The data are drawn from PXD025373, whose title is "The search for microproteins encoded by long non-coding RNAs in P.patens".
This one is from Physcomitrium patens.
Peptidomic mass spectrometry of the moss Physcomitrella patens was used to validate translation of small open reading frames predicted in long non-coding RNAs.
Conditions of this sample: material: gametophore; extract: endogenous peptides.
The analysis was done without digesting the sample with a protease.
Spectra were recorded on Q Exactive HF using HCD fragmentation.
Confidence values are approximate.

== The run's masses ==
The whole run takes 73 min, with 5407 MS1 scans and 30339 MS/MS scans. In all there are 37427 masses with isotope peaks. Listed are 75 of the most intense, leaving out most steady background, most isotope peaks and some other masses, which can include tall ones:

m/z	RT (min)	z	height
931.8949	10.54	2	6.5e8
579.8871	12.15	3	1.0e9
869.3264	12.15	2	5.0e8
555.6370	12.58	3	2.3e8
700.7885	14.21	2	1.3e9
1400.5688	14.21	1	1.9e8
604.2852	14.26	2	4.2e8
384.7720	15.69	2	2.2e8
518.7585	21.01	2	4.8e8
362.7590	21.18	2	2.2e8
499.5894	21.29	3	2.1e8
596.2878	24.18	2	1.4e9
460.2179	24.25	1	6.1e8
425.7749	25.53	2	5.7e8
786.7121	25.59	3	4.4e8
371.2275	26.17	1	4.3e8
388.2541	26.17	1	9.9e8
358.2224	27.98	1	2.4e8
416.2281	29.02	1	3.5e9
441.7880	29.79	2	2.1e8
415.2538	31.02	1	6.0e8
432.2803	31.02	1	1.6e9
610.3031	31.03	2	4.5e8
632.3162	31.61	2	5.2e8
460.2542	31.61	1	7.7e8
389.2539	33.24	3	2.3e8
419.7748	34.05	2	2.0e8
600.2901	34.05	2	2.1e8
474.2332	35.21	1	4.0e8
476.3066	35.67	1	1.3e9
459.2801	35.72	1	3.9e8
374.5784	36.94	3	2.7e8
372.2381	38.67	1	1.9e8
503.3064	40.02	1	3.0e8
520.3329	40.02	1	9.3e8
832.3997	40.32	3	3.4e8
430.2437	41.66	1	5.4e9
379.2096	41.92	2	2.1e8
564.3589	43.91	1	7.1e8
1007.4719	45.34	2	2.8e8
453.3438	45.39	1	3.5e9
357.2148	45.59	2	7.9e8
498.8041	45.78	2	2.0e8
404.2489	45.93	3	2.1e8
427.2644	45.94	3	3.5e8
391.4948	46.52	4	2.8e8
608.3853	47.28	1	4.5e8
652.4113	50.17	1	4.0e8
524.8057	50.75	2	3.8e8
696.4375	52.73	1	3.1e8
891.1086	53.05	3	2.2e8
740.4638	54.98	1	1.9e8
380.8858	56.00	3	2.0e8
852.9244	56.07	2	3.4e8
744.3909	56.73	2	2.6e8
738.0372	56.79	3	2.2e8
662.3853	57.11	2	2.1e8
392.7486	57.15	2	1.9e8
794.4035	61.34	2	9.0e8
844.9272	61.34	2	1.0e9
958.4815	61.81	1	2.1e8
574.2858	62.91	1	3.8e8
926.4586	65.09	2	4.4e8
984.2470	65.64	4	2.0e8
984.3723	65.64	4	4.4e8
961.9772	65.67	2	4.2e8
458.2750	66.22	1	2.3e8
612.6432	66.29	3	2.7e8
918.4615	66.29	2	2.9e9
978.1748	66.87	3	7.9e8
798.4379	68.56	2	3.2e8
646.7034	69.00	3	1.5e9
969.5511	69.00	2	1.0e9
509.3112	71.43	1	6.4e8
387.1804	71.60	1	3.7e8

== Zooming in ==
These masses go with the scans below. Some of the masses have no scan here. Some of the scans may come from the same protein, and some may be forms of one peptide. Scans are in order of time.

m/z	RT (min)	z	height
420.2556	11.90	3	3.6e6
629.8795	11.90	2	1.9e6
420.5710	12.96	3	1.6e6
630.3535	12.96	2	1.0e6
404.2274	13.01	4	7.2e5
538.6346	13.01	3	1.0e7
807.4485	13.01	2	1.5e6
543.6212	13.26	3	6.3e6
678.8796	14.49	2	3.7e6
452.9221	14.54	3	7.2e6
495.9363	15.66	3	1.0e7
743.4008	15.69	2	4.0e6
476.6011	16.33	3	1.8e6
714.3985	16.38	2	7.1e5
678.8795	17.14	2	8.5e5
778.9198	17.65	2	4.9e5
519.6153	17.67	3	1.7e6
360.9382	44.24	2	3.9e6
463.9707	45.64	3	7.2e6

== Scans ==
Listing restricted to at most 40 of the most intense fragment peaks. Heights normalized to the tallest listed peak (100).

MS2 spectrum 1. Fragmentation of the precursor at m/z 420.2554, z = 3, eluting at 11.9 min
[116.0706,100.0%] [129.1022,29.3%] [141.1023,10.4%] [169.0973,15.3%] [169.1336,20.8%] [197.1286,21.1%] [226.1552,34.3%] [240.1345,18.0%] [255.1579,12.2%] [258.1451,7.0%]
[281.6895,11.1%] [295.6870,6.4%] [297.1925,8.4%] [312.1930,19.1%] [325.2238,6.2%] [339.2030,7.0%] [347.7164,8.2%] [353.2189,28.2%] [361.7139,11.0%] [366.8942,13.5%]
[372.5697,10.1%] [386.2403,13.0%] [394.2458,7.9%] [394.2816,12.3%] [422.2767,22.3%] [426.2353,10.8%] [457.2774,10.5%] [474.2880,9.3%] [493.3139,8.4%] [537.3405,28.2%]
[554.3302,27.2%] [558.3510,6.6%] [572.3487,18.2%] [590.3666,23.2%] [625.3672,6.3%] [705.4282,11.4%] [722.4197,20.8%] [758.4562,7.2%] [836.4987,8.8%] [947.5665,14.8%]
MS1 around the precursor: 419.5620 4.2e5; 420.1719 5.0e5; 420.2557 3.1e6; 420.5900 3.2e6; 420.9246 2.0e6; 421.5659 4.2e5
Peptide: KEKPAPAPKPVP
Estimated confidence: very strong
Source protein: EF1Bgamma class glutathione S-transferase (EF1Bgamma4, A9T682)
Fragment annotation: y1 116.0706; internal-PA-CO 141.1023; internal-PA 169.0973; y2-H2O 197.1286; internal-KP 226.1552; b2-H2O 240.1345; b2 258.1451; internal-KPA 297.1925; y3 312.1930; internal-KPV 325.2238; y7++ 353.2189; b7++ 361.7139; b3 386.2403; internal-KPAP 394.2458; y4-H2O 422.2767; internal-EKPA 426.2353; b9++ 474.2880; y5 537.3405; b5 554.3302; b11++ 572.3487; internal-PAPKPV 590.3666; y7 705.4282; b7 722.4197; b9 947.5665

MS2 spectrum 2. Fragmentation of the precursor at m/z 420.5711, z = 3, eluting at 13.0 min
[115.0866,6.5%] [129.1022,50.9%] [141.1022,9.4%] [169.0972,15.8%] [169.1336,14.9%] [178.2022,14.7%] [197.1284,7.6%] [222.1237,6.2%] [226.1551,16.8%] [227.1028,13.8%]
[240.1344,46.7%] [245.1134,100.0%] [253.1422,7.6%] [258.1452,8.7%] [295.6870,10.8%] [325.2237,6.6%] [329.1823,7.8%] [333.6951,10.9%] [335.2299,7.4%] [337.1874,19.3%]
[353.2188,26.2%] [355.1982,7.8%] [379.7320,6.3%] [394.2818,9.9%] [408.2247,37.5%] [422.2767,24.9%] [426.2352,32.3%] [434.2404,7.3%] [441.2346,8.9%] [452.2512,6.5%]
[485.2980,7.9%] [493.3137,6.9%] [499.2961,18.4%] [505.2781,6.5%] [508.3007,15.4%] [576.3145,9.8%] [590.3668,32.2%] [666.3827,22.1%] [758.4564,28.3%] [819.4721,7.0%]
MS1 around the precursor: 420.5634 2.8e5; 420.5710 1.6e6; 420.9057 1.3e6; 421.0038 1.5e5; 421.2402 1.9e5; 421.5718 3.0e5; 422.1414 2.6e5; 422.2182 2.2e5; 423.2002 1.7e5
Peptide: EKPAPAPKPVPE
Estimated confidence: very strong
Source protein: EF1Bgamma class glutathione S-transferase (EF1Bgamma4, A9T682)
Fragment annotation: b3-H2O++ 169.0972; internal-PV-CO 169.1336; internal-PV 197.1284; internal-KP 226.1551; y2-H2O 227.1028; b2-H2O 240.1344; y2 245.1134; b5-H2O++ 253.1422; b2 258.1452; internal-KPV 325.2237; y6++ 333.6951; b3-H2O 337.1874; b3 355.1982; b4-H2O 408.2247; internal-PKPV 422.2767; b4 426.2352; internal-PAPAP 434.2404; y4 441.2346; b10-H2O++ 499.2961; b5-H2O 505.2781; b10++ 508.3007; b6-H2O 576.3145; internal-PAPKPV 590.3668; y6 666.3827; b8 819.4721

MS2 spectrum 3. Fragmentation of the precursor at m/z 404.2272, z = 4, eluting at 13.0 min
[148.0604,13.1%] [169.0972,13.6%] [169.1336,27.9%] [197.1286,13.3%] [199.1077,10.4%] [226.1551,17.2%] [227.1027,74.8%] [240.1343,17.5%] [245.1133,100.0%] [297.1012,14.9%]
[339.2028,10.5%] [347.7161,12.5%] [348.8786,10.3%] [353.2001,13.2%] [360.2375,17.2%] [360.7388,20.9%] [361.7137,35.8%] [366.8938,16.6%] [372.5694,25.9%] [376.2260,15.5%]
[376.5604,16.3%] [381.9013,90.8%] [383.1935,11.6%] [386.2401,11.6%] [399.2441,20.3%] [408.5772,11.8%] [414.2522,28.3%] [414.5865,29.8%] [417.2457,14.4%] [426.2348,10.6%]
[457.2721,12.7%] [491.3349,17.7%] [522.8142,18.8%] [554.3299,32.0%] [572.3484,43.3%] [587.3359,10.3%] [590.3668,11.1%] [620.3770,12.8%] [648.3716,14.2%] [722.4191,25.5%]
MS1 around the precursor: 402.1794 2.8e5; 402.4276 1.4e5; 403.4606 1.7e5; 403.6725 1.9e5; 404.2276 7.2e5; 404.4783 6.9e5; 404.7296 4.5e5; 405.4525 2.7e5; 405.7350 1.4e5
Relative to scan 1, the neutral mass is about 355.14 Da heavier. Recurring here: scan 1's b3, b5, b7, b7++ and b11++.
Peptide: KEKPAPAPKPVPEPE
Estimated confidence: very strong
Source protein: EF1Bgamma class glutathione S-transferase (EF1Bgamma4, A9T682)
Fragment annotation: y1 148.0604; internal-PA 169.0972; internal-PV-CO 169.1336; internal-PV 197.1286; internal-KP 226.1551; y2-H2O 227.1027; b2-H2O 240.1343; y2 245.1133; b10+++ 348.8786; b7-NH3++ 353.2001; b7++ 361.7137; b11+++ 381.9013; b3 386.2401; b12+++ 414.2522; b12+++ isotope 414.5865; internal-EKPA 426.2348; b10++ 522.8142; b5 554.3299; b11++ 572.3484; internal-PAPKPV 590.3668; internal-PKPVPE 648.3716; b7 722.4191

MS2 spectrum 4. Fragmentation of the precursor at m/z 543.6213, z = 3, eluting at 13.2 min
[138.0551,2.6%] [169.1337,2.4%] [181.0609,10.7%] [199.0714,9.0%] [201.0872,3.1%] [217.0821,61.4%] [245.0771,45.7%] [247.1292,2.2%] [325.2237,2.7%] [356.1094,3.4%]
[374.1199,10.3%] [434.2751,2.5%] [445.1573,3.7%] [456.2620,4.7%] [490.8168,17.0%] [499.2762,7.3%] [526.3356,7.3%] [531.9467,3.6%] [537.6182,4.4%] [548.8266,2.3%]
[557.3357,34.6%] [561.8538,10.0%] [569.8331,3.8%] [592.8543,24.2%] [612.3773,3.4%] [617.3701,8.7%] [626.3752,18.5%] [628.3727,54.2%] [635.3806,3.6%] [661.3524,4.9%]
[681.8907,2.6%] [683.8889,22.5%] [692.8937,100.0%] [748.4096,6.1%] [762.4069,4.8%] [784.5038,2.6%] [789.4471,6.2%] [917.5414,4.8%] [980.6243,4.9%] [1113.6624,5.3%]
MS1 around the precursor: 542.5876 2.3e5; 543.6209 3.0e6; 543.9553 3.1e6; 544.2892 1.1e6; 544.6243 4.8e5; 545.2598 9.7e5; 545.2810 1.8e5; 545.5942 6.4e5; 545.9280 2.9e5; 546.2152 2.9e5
Peptide: DEEAAPVKKTKNALD
Estimated confidence: very strong
Source protein: EF1Bgamma class glutathione S-transferase (EF1Bgamma4, A9T682)
Fragment annotation: internal-EA 201.0872; a2 217.0821; b2 245.0771; y2 247.1292; internal-PVK 325.2237; b3-H2O 356.1094; b3 374.1199; b4 445.1573; prec-H2O+++ 537.6182; y10-NH3++ 548.8266; y10++ 557.3357; y11++ 592.8543; y12++ 628.3727; y6 661.3524; y13-H2O++ 683.8889; y13++ 692.8937; b14++ 748.4096; y7 789.4471; y8 917.5414; y10 1113.6624

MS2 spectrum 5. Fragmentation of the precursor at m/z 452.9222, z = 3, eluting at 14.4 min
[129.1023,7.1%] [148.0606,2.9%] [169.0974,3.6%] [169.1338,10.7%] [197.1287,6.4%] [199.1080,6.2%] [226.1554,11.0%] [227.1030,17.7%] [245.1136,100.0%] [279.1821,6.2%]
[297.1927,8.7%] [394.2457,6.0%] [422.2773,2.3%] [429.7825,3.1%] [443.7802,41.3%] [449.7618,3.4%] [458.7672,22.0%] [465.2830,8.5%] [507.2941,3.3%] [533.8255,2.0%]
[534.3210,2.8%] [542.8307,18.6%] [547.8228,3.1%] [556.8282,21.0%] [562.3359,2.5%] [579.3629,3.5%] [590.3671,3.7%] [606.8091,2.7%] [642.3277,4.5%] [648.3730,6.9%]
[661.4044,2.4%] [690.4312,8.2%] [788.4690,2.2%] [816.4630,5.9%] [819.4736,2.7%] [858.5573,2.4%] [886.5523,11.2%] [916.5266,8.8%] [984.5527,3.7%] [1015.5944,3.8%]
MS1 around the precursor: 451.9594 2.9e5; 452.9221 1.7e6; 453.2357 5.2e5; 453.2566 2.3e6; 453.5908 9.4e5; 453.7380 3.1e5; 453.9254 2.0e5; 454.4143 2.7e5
Compared with scan 3, the neutral mass is about 257.13 Da lighter. Shared peaks include that scan's y1 and y2. Shifted by that mass, divided by the ion's charge: that scan's b5 to 297.1927 (b3 here), b7 to 465.2830 (b5 here), b11++ to 443.7802 (b9++ here).
Peptide: KPAPAPKPVPEPE
Estimated confidence: very strong
Source protein: EF1Bgamma class glutathione S-transferase (EF1Bgamma4, A9T682)
Fragment annotation: y1 148.0606; internal-PA 169.0974; internal-PV-CO 169.1338; internal-PV 197.1287; b2 226.1554; y2-H2O 227.1030; y2 245.1136; b3-H2O 279.1821; b3 297.1927; b4 394.2457; internal-PKPV 422.2773; b9++ 443.7802; b5 465.2830; b11-H2O++ 547.8228; b11++ 556.8282; b6 562.3359; internal-PAPKPV 590.3671; internal-PKPVPE 648.3730; b7 690.4312; a9 858.5573; b9 886.5523

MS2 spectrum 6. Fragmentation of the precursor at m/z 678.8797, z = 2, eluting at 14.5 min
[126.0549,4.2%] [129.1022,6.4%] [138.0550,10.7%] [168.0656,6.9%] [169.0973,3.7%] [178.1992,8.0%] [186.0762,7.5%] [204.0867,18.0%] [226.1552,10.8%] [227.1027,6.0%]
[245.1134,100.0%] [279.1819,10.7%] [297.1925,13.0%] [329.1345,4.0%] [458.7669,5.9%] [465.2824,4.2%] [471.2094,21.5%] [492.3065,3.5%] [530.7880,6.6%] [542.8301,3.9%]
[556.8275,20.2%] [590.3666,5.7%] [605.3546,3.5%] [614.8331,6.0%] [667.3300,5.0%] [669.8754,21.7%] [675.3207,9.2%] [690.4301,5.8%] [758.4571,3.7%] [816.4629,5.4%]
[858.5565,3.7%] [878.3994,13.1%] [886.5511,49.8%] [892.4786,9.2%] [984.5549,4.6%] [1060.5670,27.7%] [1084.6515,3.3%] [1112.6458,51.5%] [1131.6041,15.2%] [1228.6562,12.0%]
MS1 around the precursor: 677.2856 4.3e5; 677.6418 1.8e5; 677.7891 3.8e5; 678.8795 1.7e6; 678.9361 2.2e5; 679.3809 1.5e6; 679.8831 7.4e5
The same neutral mass as scan 5, at another charge and at about the same time. The peaks in common include that scan's b2, b3, b5, b7, b9, b11++ and y2.
Peptide: KPAPAPKPVPEPE
Estimated confidence: very strong
Source protein: EF1Bgamma class glutathione S-transferase (EF1Bgamma4, A9T682)
Fragment annotation: internal-PA 169.0973; b2 226.1552; y2-H2O 227.1027; y2 245.1134; b3-H2O 279.1819; b3 297.1925; b5 465.2824; y4 471.2094; b10++ 492.3065; y10++ 530.7880; b11++ 556.8275; internal-PAPKPV 590.3666; b12++ 605.3546; y12++ 614.8331; y6 667.3300; prec-H2O++ 669.8754; b7 690.4301; a9 858.5565; b9 886.5511; y8 892.4786; y10 1060.5670; a11 1084.6515; b11 1112.6458; y11 1131.6041; y12 1228.6562

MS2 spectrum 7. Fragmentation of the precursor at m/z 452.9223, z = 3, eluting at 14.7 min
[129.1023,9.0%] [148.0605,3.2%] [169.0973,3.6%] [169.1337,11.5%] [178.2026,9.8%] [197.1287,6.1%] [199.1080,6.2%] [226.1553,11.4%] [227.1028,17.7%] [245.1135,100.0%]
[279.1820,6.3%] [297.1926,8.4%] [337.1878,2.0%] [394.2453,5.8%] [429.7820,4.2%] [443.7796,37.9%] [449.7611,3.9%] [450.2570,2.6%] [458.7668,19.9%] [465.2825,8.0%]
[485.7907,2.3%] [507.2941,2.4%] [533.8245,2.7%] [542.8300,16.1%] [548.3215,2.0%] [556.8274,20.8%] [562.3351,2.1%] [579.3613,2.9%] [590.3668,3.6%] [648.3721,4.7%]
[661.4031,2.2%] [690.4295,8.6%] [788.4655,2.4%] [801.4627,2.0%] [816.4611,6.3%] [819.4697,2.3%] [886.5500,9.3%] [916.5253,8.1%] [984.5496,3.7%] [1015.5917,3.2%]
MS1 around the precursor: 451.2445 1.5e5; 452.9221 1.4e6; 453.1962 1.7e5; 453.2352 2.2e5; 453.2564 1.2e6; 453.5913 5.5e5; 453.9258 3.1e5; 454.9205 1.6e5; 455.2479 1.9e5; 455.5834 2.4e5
The same neutral mass as scan 6, at another charge and at about the same time. The peaks in common include scan 6's b2, b3, b5, b7, b9, b11++ and y2.
Peptide: KPAPAPKPVPEPE
Estimated confidence: very strong
Source protein: EF1Bgamma class glutathione S-transferase (EF1Bgamma4, A9T682)
Fragment annotation: y1 148.0605; internal-PA 169.0973; internal-PV-CO 169.1337; internal-PV 197.1287; b2 226.1553; y2-H2O 227.1028; y2 245.1135; b3-H2O 279.1820; b3 297.1926; internal-PAPA 337.1878; b4 394.2453; b9++ 443.7796; b5 465.2825; b11++ 556.8274; b6 562.3351; internal-PAPKPV 590.3668; internal-PKPVPE 648.3721; b7 690.4295; b9 886.5500

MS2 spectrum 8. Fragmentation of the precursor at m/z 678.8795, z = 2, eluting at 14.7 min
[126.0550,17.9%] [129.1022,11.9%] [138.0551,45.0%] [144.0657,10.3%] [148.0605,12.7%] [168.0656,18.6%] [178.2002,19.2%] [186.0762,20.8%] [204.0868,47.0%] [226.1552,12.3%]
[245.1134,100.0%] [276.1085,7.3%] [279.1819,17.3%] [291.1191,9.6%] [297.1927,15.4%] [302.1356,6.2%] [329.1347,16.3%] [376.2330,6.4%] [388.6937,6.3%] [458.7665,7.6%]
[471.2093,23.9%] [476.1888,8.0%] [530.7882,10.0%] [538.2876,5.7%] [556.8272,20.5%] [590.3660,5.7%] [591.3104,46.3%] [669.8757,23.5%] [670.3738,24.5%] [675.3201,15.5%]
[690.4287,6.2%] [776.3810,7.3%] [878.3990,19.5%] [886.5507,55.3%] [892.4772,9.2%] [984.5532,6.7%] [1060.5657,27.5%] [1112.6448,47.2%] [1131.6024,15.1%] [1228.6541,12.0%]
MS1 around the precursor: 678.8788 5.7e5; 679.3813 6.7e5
The same neutral mass as scan 5, in a different charge state and at about the same time. Shared peaks include scan 5's b2, b3, b7, b9, b11++, y1 and y2.
Peptide: KPAPAPKPVPEPE
Estimated confidence: very strong
Source protein: EF1Bgamma class glutathione S-transferase (EF1Bgamma4, A9T682)
Fragment annotation: y1 148.0605; b2 226.1552; y2 245.1134; b3-H2O 279.1819; b3 297.1927; b4-H2O 376.2330; y4 471.2093; y10++ 530.7882; b11++ 556.8272; internal-PAPKPV 590.3660; prec-H2O++ 669.8757; prec-H2O++ isotope 670.3738; b7 690.4287; b9 886.5507; y8 892.4772; y10 1060.5657; b11 1112.6448; y11 1131.6024; y12 1228.6541

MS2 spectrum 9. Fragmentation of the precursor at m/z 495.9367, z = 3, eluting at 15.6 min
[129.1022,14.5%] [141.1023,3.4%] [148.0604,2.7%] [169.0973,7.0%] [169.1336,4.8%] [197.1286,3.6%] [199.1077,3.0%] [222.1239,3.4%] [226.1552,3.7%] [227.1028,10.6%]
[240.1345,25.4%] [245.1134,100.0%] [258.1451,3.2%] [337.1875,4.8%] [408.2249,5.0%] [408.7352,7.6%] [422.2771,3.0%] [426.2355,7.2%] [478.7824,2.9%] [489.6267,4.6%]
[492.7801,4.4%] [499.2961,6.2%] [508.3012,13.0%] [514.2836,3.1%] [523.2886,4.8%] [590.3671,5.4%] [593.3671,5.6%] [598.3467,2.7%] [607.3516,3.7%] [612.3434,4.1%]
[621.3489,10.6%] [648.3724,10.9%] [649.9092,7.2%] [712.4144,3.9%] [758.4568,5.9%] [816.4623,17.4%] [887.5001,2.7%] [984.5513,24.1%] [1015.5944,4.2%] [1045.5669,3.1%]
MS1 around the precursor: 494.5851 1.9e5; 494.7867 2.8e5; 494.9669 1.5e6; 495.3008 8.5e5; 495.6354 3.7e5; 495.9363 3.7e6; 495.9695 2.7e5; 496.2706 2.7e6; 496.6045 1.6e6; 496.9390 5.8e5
Against scan 3, the neutral mass is about 128.09 Da lighter. Recurring here: that scan's y1 and y2. Shifted by that mass, divided by the ion's charge: scan 3's b3 to 258.1451 (b2 here), b5 to 426.2355 (b4 here), b11++ to 508.3012 (b10++ here).
Peptide: EKPAPAPKPVPEPE
Estimated confidence: strong
Source protein: EF1Bgamma class glutathione S-transferase (EF1Bgamma4, A9T682)
Fragment annotation: y1 148.0604; b3-H2O++ 169.0973; internal-PV-CO 169.1336; internal-PV 197.1286; internal-KP 226.1552; y2-H2O 227.1028; b2-H2O 240.1345; y2 245.1134; b2 258.1451; b3-H2O 337.1875; b4-H2O 408.2249; internal-PKPV 422.2771; b4 426.2355; b10-H2O++ 499.2961; b10++ 508.3012; b5 523.2886; internal-PAPKPV 590.3671; b12-H2O++ 612.3434; b12++ 621.3489; internal-PKPVPE 648.3724; b10 1015.5944

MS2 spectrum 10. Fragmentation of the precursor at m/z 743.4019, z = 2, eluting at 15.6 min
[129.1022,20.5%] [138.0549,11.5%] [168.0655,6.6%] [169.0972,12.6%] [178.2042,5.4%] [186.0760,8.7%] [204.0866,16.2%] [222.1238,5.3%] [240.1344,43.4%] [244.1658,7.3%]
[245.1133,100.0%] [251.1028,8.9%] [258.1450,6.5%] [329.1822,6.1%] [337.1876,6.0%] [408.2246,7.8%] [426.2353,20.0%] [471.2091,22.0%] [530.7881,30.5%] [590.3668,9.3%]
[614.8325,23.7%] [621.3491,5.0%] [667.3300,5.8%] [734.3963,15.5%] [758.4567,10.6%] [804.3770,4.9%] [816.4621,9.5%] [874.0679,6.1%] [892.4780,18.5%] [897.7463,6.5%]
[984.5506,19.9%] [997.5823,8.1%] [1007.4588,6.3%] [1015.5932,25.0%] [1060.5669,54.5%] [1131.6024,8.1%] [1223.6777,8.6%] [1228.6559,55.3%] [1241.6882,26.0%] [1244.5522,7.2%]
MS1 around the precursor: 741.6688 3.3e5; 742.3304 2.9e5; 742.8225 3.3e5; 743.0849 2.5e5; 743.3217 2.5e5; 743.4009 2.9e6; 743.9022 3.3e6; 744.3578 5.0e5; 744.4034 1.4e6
Same neutral mass as scan 9, at another charge and at about the same time. Shared peaks include scan 9's b2, b4, b10, b12++ and y2.
Peptide: EKPAPAPKPVPEPE
Estimated confidence: very strong
Source protein: EF1Bgamma class glutathione S-transferase (EF1Bgamma4, A9T682)
Fragment annotation: internal-PA 169.0972; b2-H2O 240.1344; y2 245.1133; b2 258.1450; b3-H2O 337.1876; b4-H2O 408.2246; b4 426.2353; y4 471.2091; y10++ 530.7881; internal-PAPKPV 590.3668; y12++ 614.8325; b12++ 621.3491; y6 667.3300; prec-H2O++ 734.3963; y8 892.4780; b10-H2O 997.5823; b10 1015.5932; y10 1060.5669; y11 1131.6024; b12-H2O 1223.6777; y12 1228.6559; b12 1241.6882

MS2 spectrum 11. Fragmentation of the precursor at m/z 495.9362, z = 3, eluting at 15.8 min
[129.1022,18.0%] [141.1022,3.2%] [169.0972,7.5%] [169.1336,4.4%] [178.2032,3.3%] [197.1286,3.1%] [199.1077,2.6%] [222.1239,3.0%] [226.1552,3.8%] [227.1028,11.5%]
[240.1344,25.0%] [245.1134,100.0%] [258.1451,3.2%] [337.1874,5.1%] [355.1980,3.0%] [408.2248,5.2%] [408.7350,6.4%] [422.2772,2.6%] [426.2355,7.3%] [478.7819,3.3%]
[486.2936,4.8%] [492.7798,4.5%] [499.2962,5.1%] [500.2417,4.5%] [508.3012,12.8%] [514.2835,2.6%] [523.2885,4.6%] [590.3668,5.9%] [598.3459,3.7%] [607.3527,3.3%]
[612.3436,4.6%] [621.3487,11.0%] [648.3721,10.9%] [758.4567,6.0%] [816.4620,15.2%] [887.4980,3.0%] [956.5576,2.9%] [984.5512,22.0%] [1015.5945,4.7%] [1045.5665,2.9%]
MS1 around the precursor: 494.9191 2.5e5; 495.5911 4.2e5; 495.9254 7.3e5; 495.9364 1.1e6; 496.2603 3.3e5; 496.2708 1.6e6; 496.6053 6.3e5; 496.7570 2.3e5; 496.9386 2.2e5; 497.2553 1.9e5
The same precursor as scan 9 and at about the same time. Recurring here: scan 9's b2, b4, b5, b10, b10++, b12++ and y2.
Peptide: EKPAPAPKPVPEPE
Estimated confidence: strong
Source protein: EF1Bgamma class glutathione S-transferase (EF1Bgamma4, A9T682)
Fragment annotation: b3-H2O++ 169.0972; internal-PV-CO 169.1336; internal-PV 197.1286; internal-KP 226.1552; y2-H2O 227.1028; b2-H2O 240.1344; y2 245.1134; b2 258.1451; b3-H2O 337.1874; b3 355.1980; b4-H2O 408.2248; internal-PKPV 422.2772; b4 426.2355; b10-H2O++ 499.2962; b10++ 508.3012; b5 523.2885; internal-PAPKPV 590.3668; b12-H2O++ 612.3436; b12++ 621.3487; internal-PKPVPE 648.3721; b10 1015.5945

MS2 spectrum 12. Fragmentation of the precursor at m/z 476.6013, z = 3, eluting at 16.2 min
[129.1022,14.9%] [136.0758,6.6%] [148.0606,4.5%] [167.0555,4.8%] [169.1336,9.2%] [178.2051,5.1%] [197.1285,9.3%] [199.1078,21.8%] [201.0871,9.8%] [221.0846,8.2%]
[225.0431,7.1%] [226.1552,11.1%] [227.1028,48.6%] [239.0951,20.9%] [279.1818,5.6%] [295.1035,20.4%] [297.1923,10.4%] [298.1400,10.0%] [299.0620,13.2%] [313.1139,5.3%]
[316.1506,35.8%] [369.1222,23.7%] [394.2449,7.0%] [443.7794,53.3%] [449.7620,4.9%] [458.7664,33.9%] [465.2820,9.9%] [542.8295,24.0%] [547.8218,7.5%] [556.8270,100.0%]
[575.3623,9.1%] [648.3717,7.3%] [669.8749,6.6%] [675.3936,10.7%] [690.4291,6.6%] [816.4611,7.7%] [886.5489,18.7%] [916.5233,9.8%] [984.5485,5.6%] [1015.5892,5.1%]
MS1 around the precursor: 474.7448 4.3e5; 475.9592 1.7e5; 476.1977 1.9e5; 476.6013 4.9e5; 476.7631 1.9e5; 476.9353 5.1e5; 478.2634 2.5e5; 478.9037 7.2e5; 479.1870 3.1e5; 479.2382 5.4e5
Relative to scan 7, this peptide measures about 71.04 Da heavier. The peaks in common include scan 7's b2, b3, b4, b5, b7, b9, b9++ and b11++. Moved by the same mass: that scan's y2 to 316.1506 (y3 here).
Peptide: KPAPAPKPVPEPEA
Estimated confidence: very strong
Source protein: EF1Bgamma class glutathione S-transferase (EF1Bgamma4, A9T682)
Fragment annotation: internal-PV-CO 169.1336; internal-PV 197.1285; internal-PE-CO 199.1078; y2-H2O 201.0871; b2 226.1552; internal-PE 227.1028; b3-H2O 279.1818; b3 297.1923; y3-H2O 298.1400; y3 316.1506; b4 394.2449; b9++ 443.7794; b5 465.2820; b11-H2O++ 547.8218; b11++ 556.8270; internal-PKPVPE 648.3717; b13++ 669.8749; b7 690.4291; b9 886.5489

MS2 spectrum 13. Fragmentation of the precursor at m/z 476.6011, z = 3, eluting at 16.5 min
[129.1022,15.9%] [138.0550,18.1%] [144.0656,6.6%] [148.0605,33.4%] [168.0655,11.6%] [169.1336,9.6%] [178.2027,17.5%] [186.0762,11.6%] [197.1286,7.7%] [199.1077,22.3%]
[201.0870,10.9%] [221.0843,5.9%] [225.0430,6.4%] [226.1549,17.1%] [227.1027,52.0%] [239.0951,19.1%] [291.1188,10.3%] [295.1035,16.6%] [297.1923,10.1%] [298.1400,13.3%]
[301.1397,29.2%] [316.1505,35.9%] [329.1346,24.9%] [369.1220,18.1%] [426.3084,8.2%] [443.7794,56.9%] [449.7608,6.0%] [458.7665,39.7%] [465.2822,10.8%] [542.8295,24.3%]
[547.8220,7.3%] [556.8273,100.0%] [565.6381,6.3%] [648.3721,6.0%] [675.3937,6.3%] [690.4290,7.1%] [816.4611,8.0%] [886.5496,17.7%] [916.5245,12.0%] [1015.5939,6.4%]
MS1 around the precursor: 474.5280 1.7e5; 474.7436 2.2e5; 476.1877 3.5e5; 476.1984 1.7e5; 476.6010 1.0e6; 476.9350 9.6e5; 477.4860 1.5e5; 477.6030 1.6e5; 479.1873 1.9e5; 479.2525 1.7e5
Same precursor as scan 12 and at about the same time. The peaks in common include that scan's b2, b3, b5, b7, b9, b9++, b11++ and y3.
Peptide: KPAPAPKPVPEPEA
Estimated confidence: strong
Source protein: EF1Bgamma class glutathione S-transferase (EF1Bgamma4, A9T682)
Fragment annotation: y2-H2O 201.0870; b2 226.1549; b3 297.1923; y3-H2O 298.1400; y3 316.1505; b9++ 443.7794; b5 465.2822; b11-H2O++ 547.8220; b11++ 556.8273; internal-PKPVPE 648.3721; b7 690.4290; b9 886.5496

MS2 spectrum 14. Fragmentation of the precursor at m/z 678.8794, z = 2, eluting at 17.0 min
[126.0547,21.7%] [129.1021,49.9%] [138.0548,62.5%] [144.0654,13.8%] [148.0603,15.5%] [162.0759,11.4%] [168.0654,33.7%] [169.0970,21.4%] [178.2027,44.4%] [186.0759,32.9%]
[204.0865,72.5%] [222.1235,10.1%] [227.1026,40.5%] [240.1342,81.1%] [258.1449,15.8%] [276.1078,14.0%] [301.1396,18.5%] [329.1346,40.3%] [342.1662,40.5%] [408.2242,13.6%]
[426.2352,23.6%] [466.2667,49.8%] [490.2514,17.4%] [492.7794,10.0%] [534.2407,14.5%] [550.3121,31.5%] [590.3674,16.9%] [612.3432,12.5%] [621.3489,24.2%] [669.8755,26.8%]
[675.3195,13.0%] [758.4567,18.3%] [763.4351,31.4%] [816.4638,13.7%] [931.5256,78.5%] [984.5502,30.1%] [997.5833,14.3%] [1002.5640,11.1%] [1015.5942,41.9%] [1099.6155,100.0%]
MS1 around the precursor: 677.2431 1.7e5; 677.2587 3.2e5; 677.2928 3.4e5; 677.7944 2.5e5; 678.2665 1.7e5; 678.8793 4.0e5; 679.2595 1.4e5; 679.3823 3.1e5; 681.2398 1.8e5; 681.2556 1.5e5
Relative to scan 2, the neutral mass is about 97.05 Da heavier. The peaks in common include scan 2's b2 and b4. Moved by the same mass: that scan's y2 to 342.1662 (y3 here), y6 to 763.4351 (y7 here).
Peptide: EKPAPAPKPVPEP
Estimated confidence: very strong
Source protein: EF1Bgamma class glutathione S-transferase (EF1Bgamma4, A9T682)
Fragment annotation: internal-PA 169.0970; y2-H2O 227.1026; b2-H2O 240.1342; b2 258.1449; y3 342.1662; b4-H2O 408.2242; b4 426.2352; y9++ 466.2667; y10-H2O++ 492.7794; y11++ 550.3121; internal-PAPKPV 590.3674; b12-H2O++ 612.3432; b12++ 621.3489; prec-H2O++ 669.8755; y7 763.4351; y8-H2O 816.4638; y9 931.5256; y10-H2O 984.5502; b10-H2O 997.5833; y10 1002.5640; b10 1015.5942; y11 1099.6155

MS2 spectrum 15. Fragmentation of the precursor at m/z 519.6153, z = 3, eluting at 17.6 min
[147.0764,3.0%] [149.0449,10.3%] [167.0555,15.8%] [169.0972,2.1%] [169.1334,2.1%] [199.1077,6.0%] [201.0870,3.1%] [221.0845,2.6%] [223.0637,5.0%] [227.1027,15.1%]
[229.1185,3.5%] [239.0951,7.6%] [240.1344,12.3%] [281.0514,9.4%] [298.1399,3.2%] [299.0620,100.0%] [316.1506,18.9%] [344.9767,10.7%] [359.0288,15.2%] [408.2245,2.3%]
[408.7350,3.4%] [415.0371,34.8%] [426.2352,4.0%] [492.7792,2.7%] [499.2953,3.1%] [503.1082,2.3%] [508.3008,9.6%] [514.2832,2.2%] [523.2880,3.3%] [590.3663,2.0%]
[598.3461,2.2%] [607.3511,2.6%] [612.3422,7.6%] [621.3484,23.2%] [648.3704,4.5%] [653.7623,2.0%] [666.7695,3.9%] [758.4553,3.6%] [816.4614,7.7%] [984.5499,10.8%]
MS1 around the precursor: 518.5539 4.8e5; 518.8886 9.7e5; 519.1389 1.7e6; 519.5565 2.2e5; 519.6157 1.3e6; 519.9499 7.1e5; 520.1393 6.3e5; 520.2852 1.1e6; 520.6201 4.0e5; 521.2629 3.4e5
Against scan 10, this peptide measures about 71.03 Da heavier. The peaks in common include that scan's b4 and b12++. Moved by the same mass: that scan's y2 to 316.1506 (y3 here).
Peptide: EKPAPAPKPVPEPEA
Estimated confidence: strong
Source protein: EF1Bgamma class glutathione S-transferase (EF1Bgamma4, A9T682)
Fragment annotation: b3-H2O++ 169.0972; y2-H2O 201.0870; b2-H2O 240.1344; y3-H2O 298.1399; y3 316.1506; b4-H2O 408.2245; b4 426.2352; b10-H2O++ 499.2953; b10++ 508.3008; b5 523.2880; internal-PAPKPV 590.3663; b12-H2O++ 612.3422; b12++ 621.3484; internal-PKPVPE 648.3704

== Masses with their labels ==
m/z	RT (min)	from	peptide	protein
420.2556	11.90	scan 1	KEKPAPAPKPVP	EF1Bgamma4
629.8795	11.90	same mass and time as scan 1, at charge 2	KEKPAPAPKPVP	EF1Bgamma4
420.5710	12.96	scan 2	EKPAPAPKPVPE	EF1Bgamma4
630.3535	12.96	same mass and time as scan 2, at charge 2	EKPAPAPKPVPE	EF1Bgamma4
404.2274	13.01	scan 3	KEKPAPAPKPVPEPE	EF1Bgamma4
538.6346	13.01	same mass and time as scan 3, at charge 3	KEKPAPAPKPVPEPE	EF1Bgamma4
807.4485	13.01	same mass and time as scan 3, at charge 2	KEKPAPAPKPVPEPE	EF1Bgamma4
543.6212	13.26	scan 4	DEEAAPVKKTKNALD	EF1Bgamma4
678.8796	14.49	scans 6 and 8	KPAPAPKPVPEPE	EF1Bgamma4
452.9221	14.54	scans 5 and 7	KPAPAPKPVPEPE	EF1Bgamma4
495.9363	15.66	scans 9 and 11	EKPAPAPKPVPEPE	EF1Bgamma4
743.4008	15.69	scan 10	EKPAPAPKPVPEPE	EF1Bgamma4
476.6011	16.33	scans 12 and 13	KPAPAPKPVPEPEA	EF1Bgamma4
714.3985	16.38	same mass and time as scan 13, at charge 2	KPAPAPKPVPEPEA	EF1Bgamma4
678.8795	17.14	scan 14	EKPAPAPKPVPEP	EF1Bgamma4
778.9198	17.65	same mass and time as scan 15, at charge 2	EKPAPAPKPVPEPEA	EF1Bgamma4
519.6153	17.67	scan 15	EKPAPAPKPVPEPEA	EF1Bgamma4
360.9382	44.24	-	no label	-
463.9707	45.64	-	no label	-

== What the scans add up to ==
- Scans 1, 2, 3, 4, 5, 6, 7, 8, 9, 10, 11, 12, 13, 14 and 15: 9 peptides of EF1Bgamma class glutathione S-transferase (EF1Bgamma4, A9T682). These scans cover residues 240-255 and 259-273 of its 428 residues.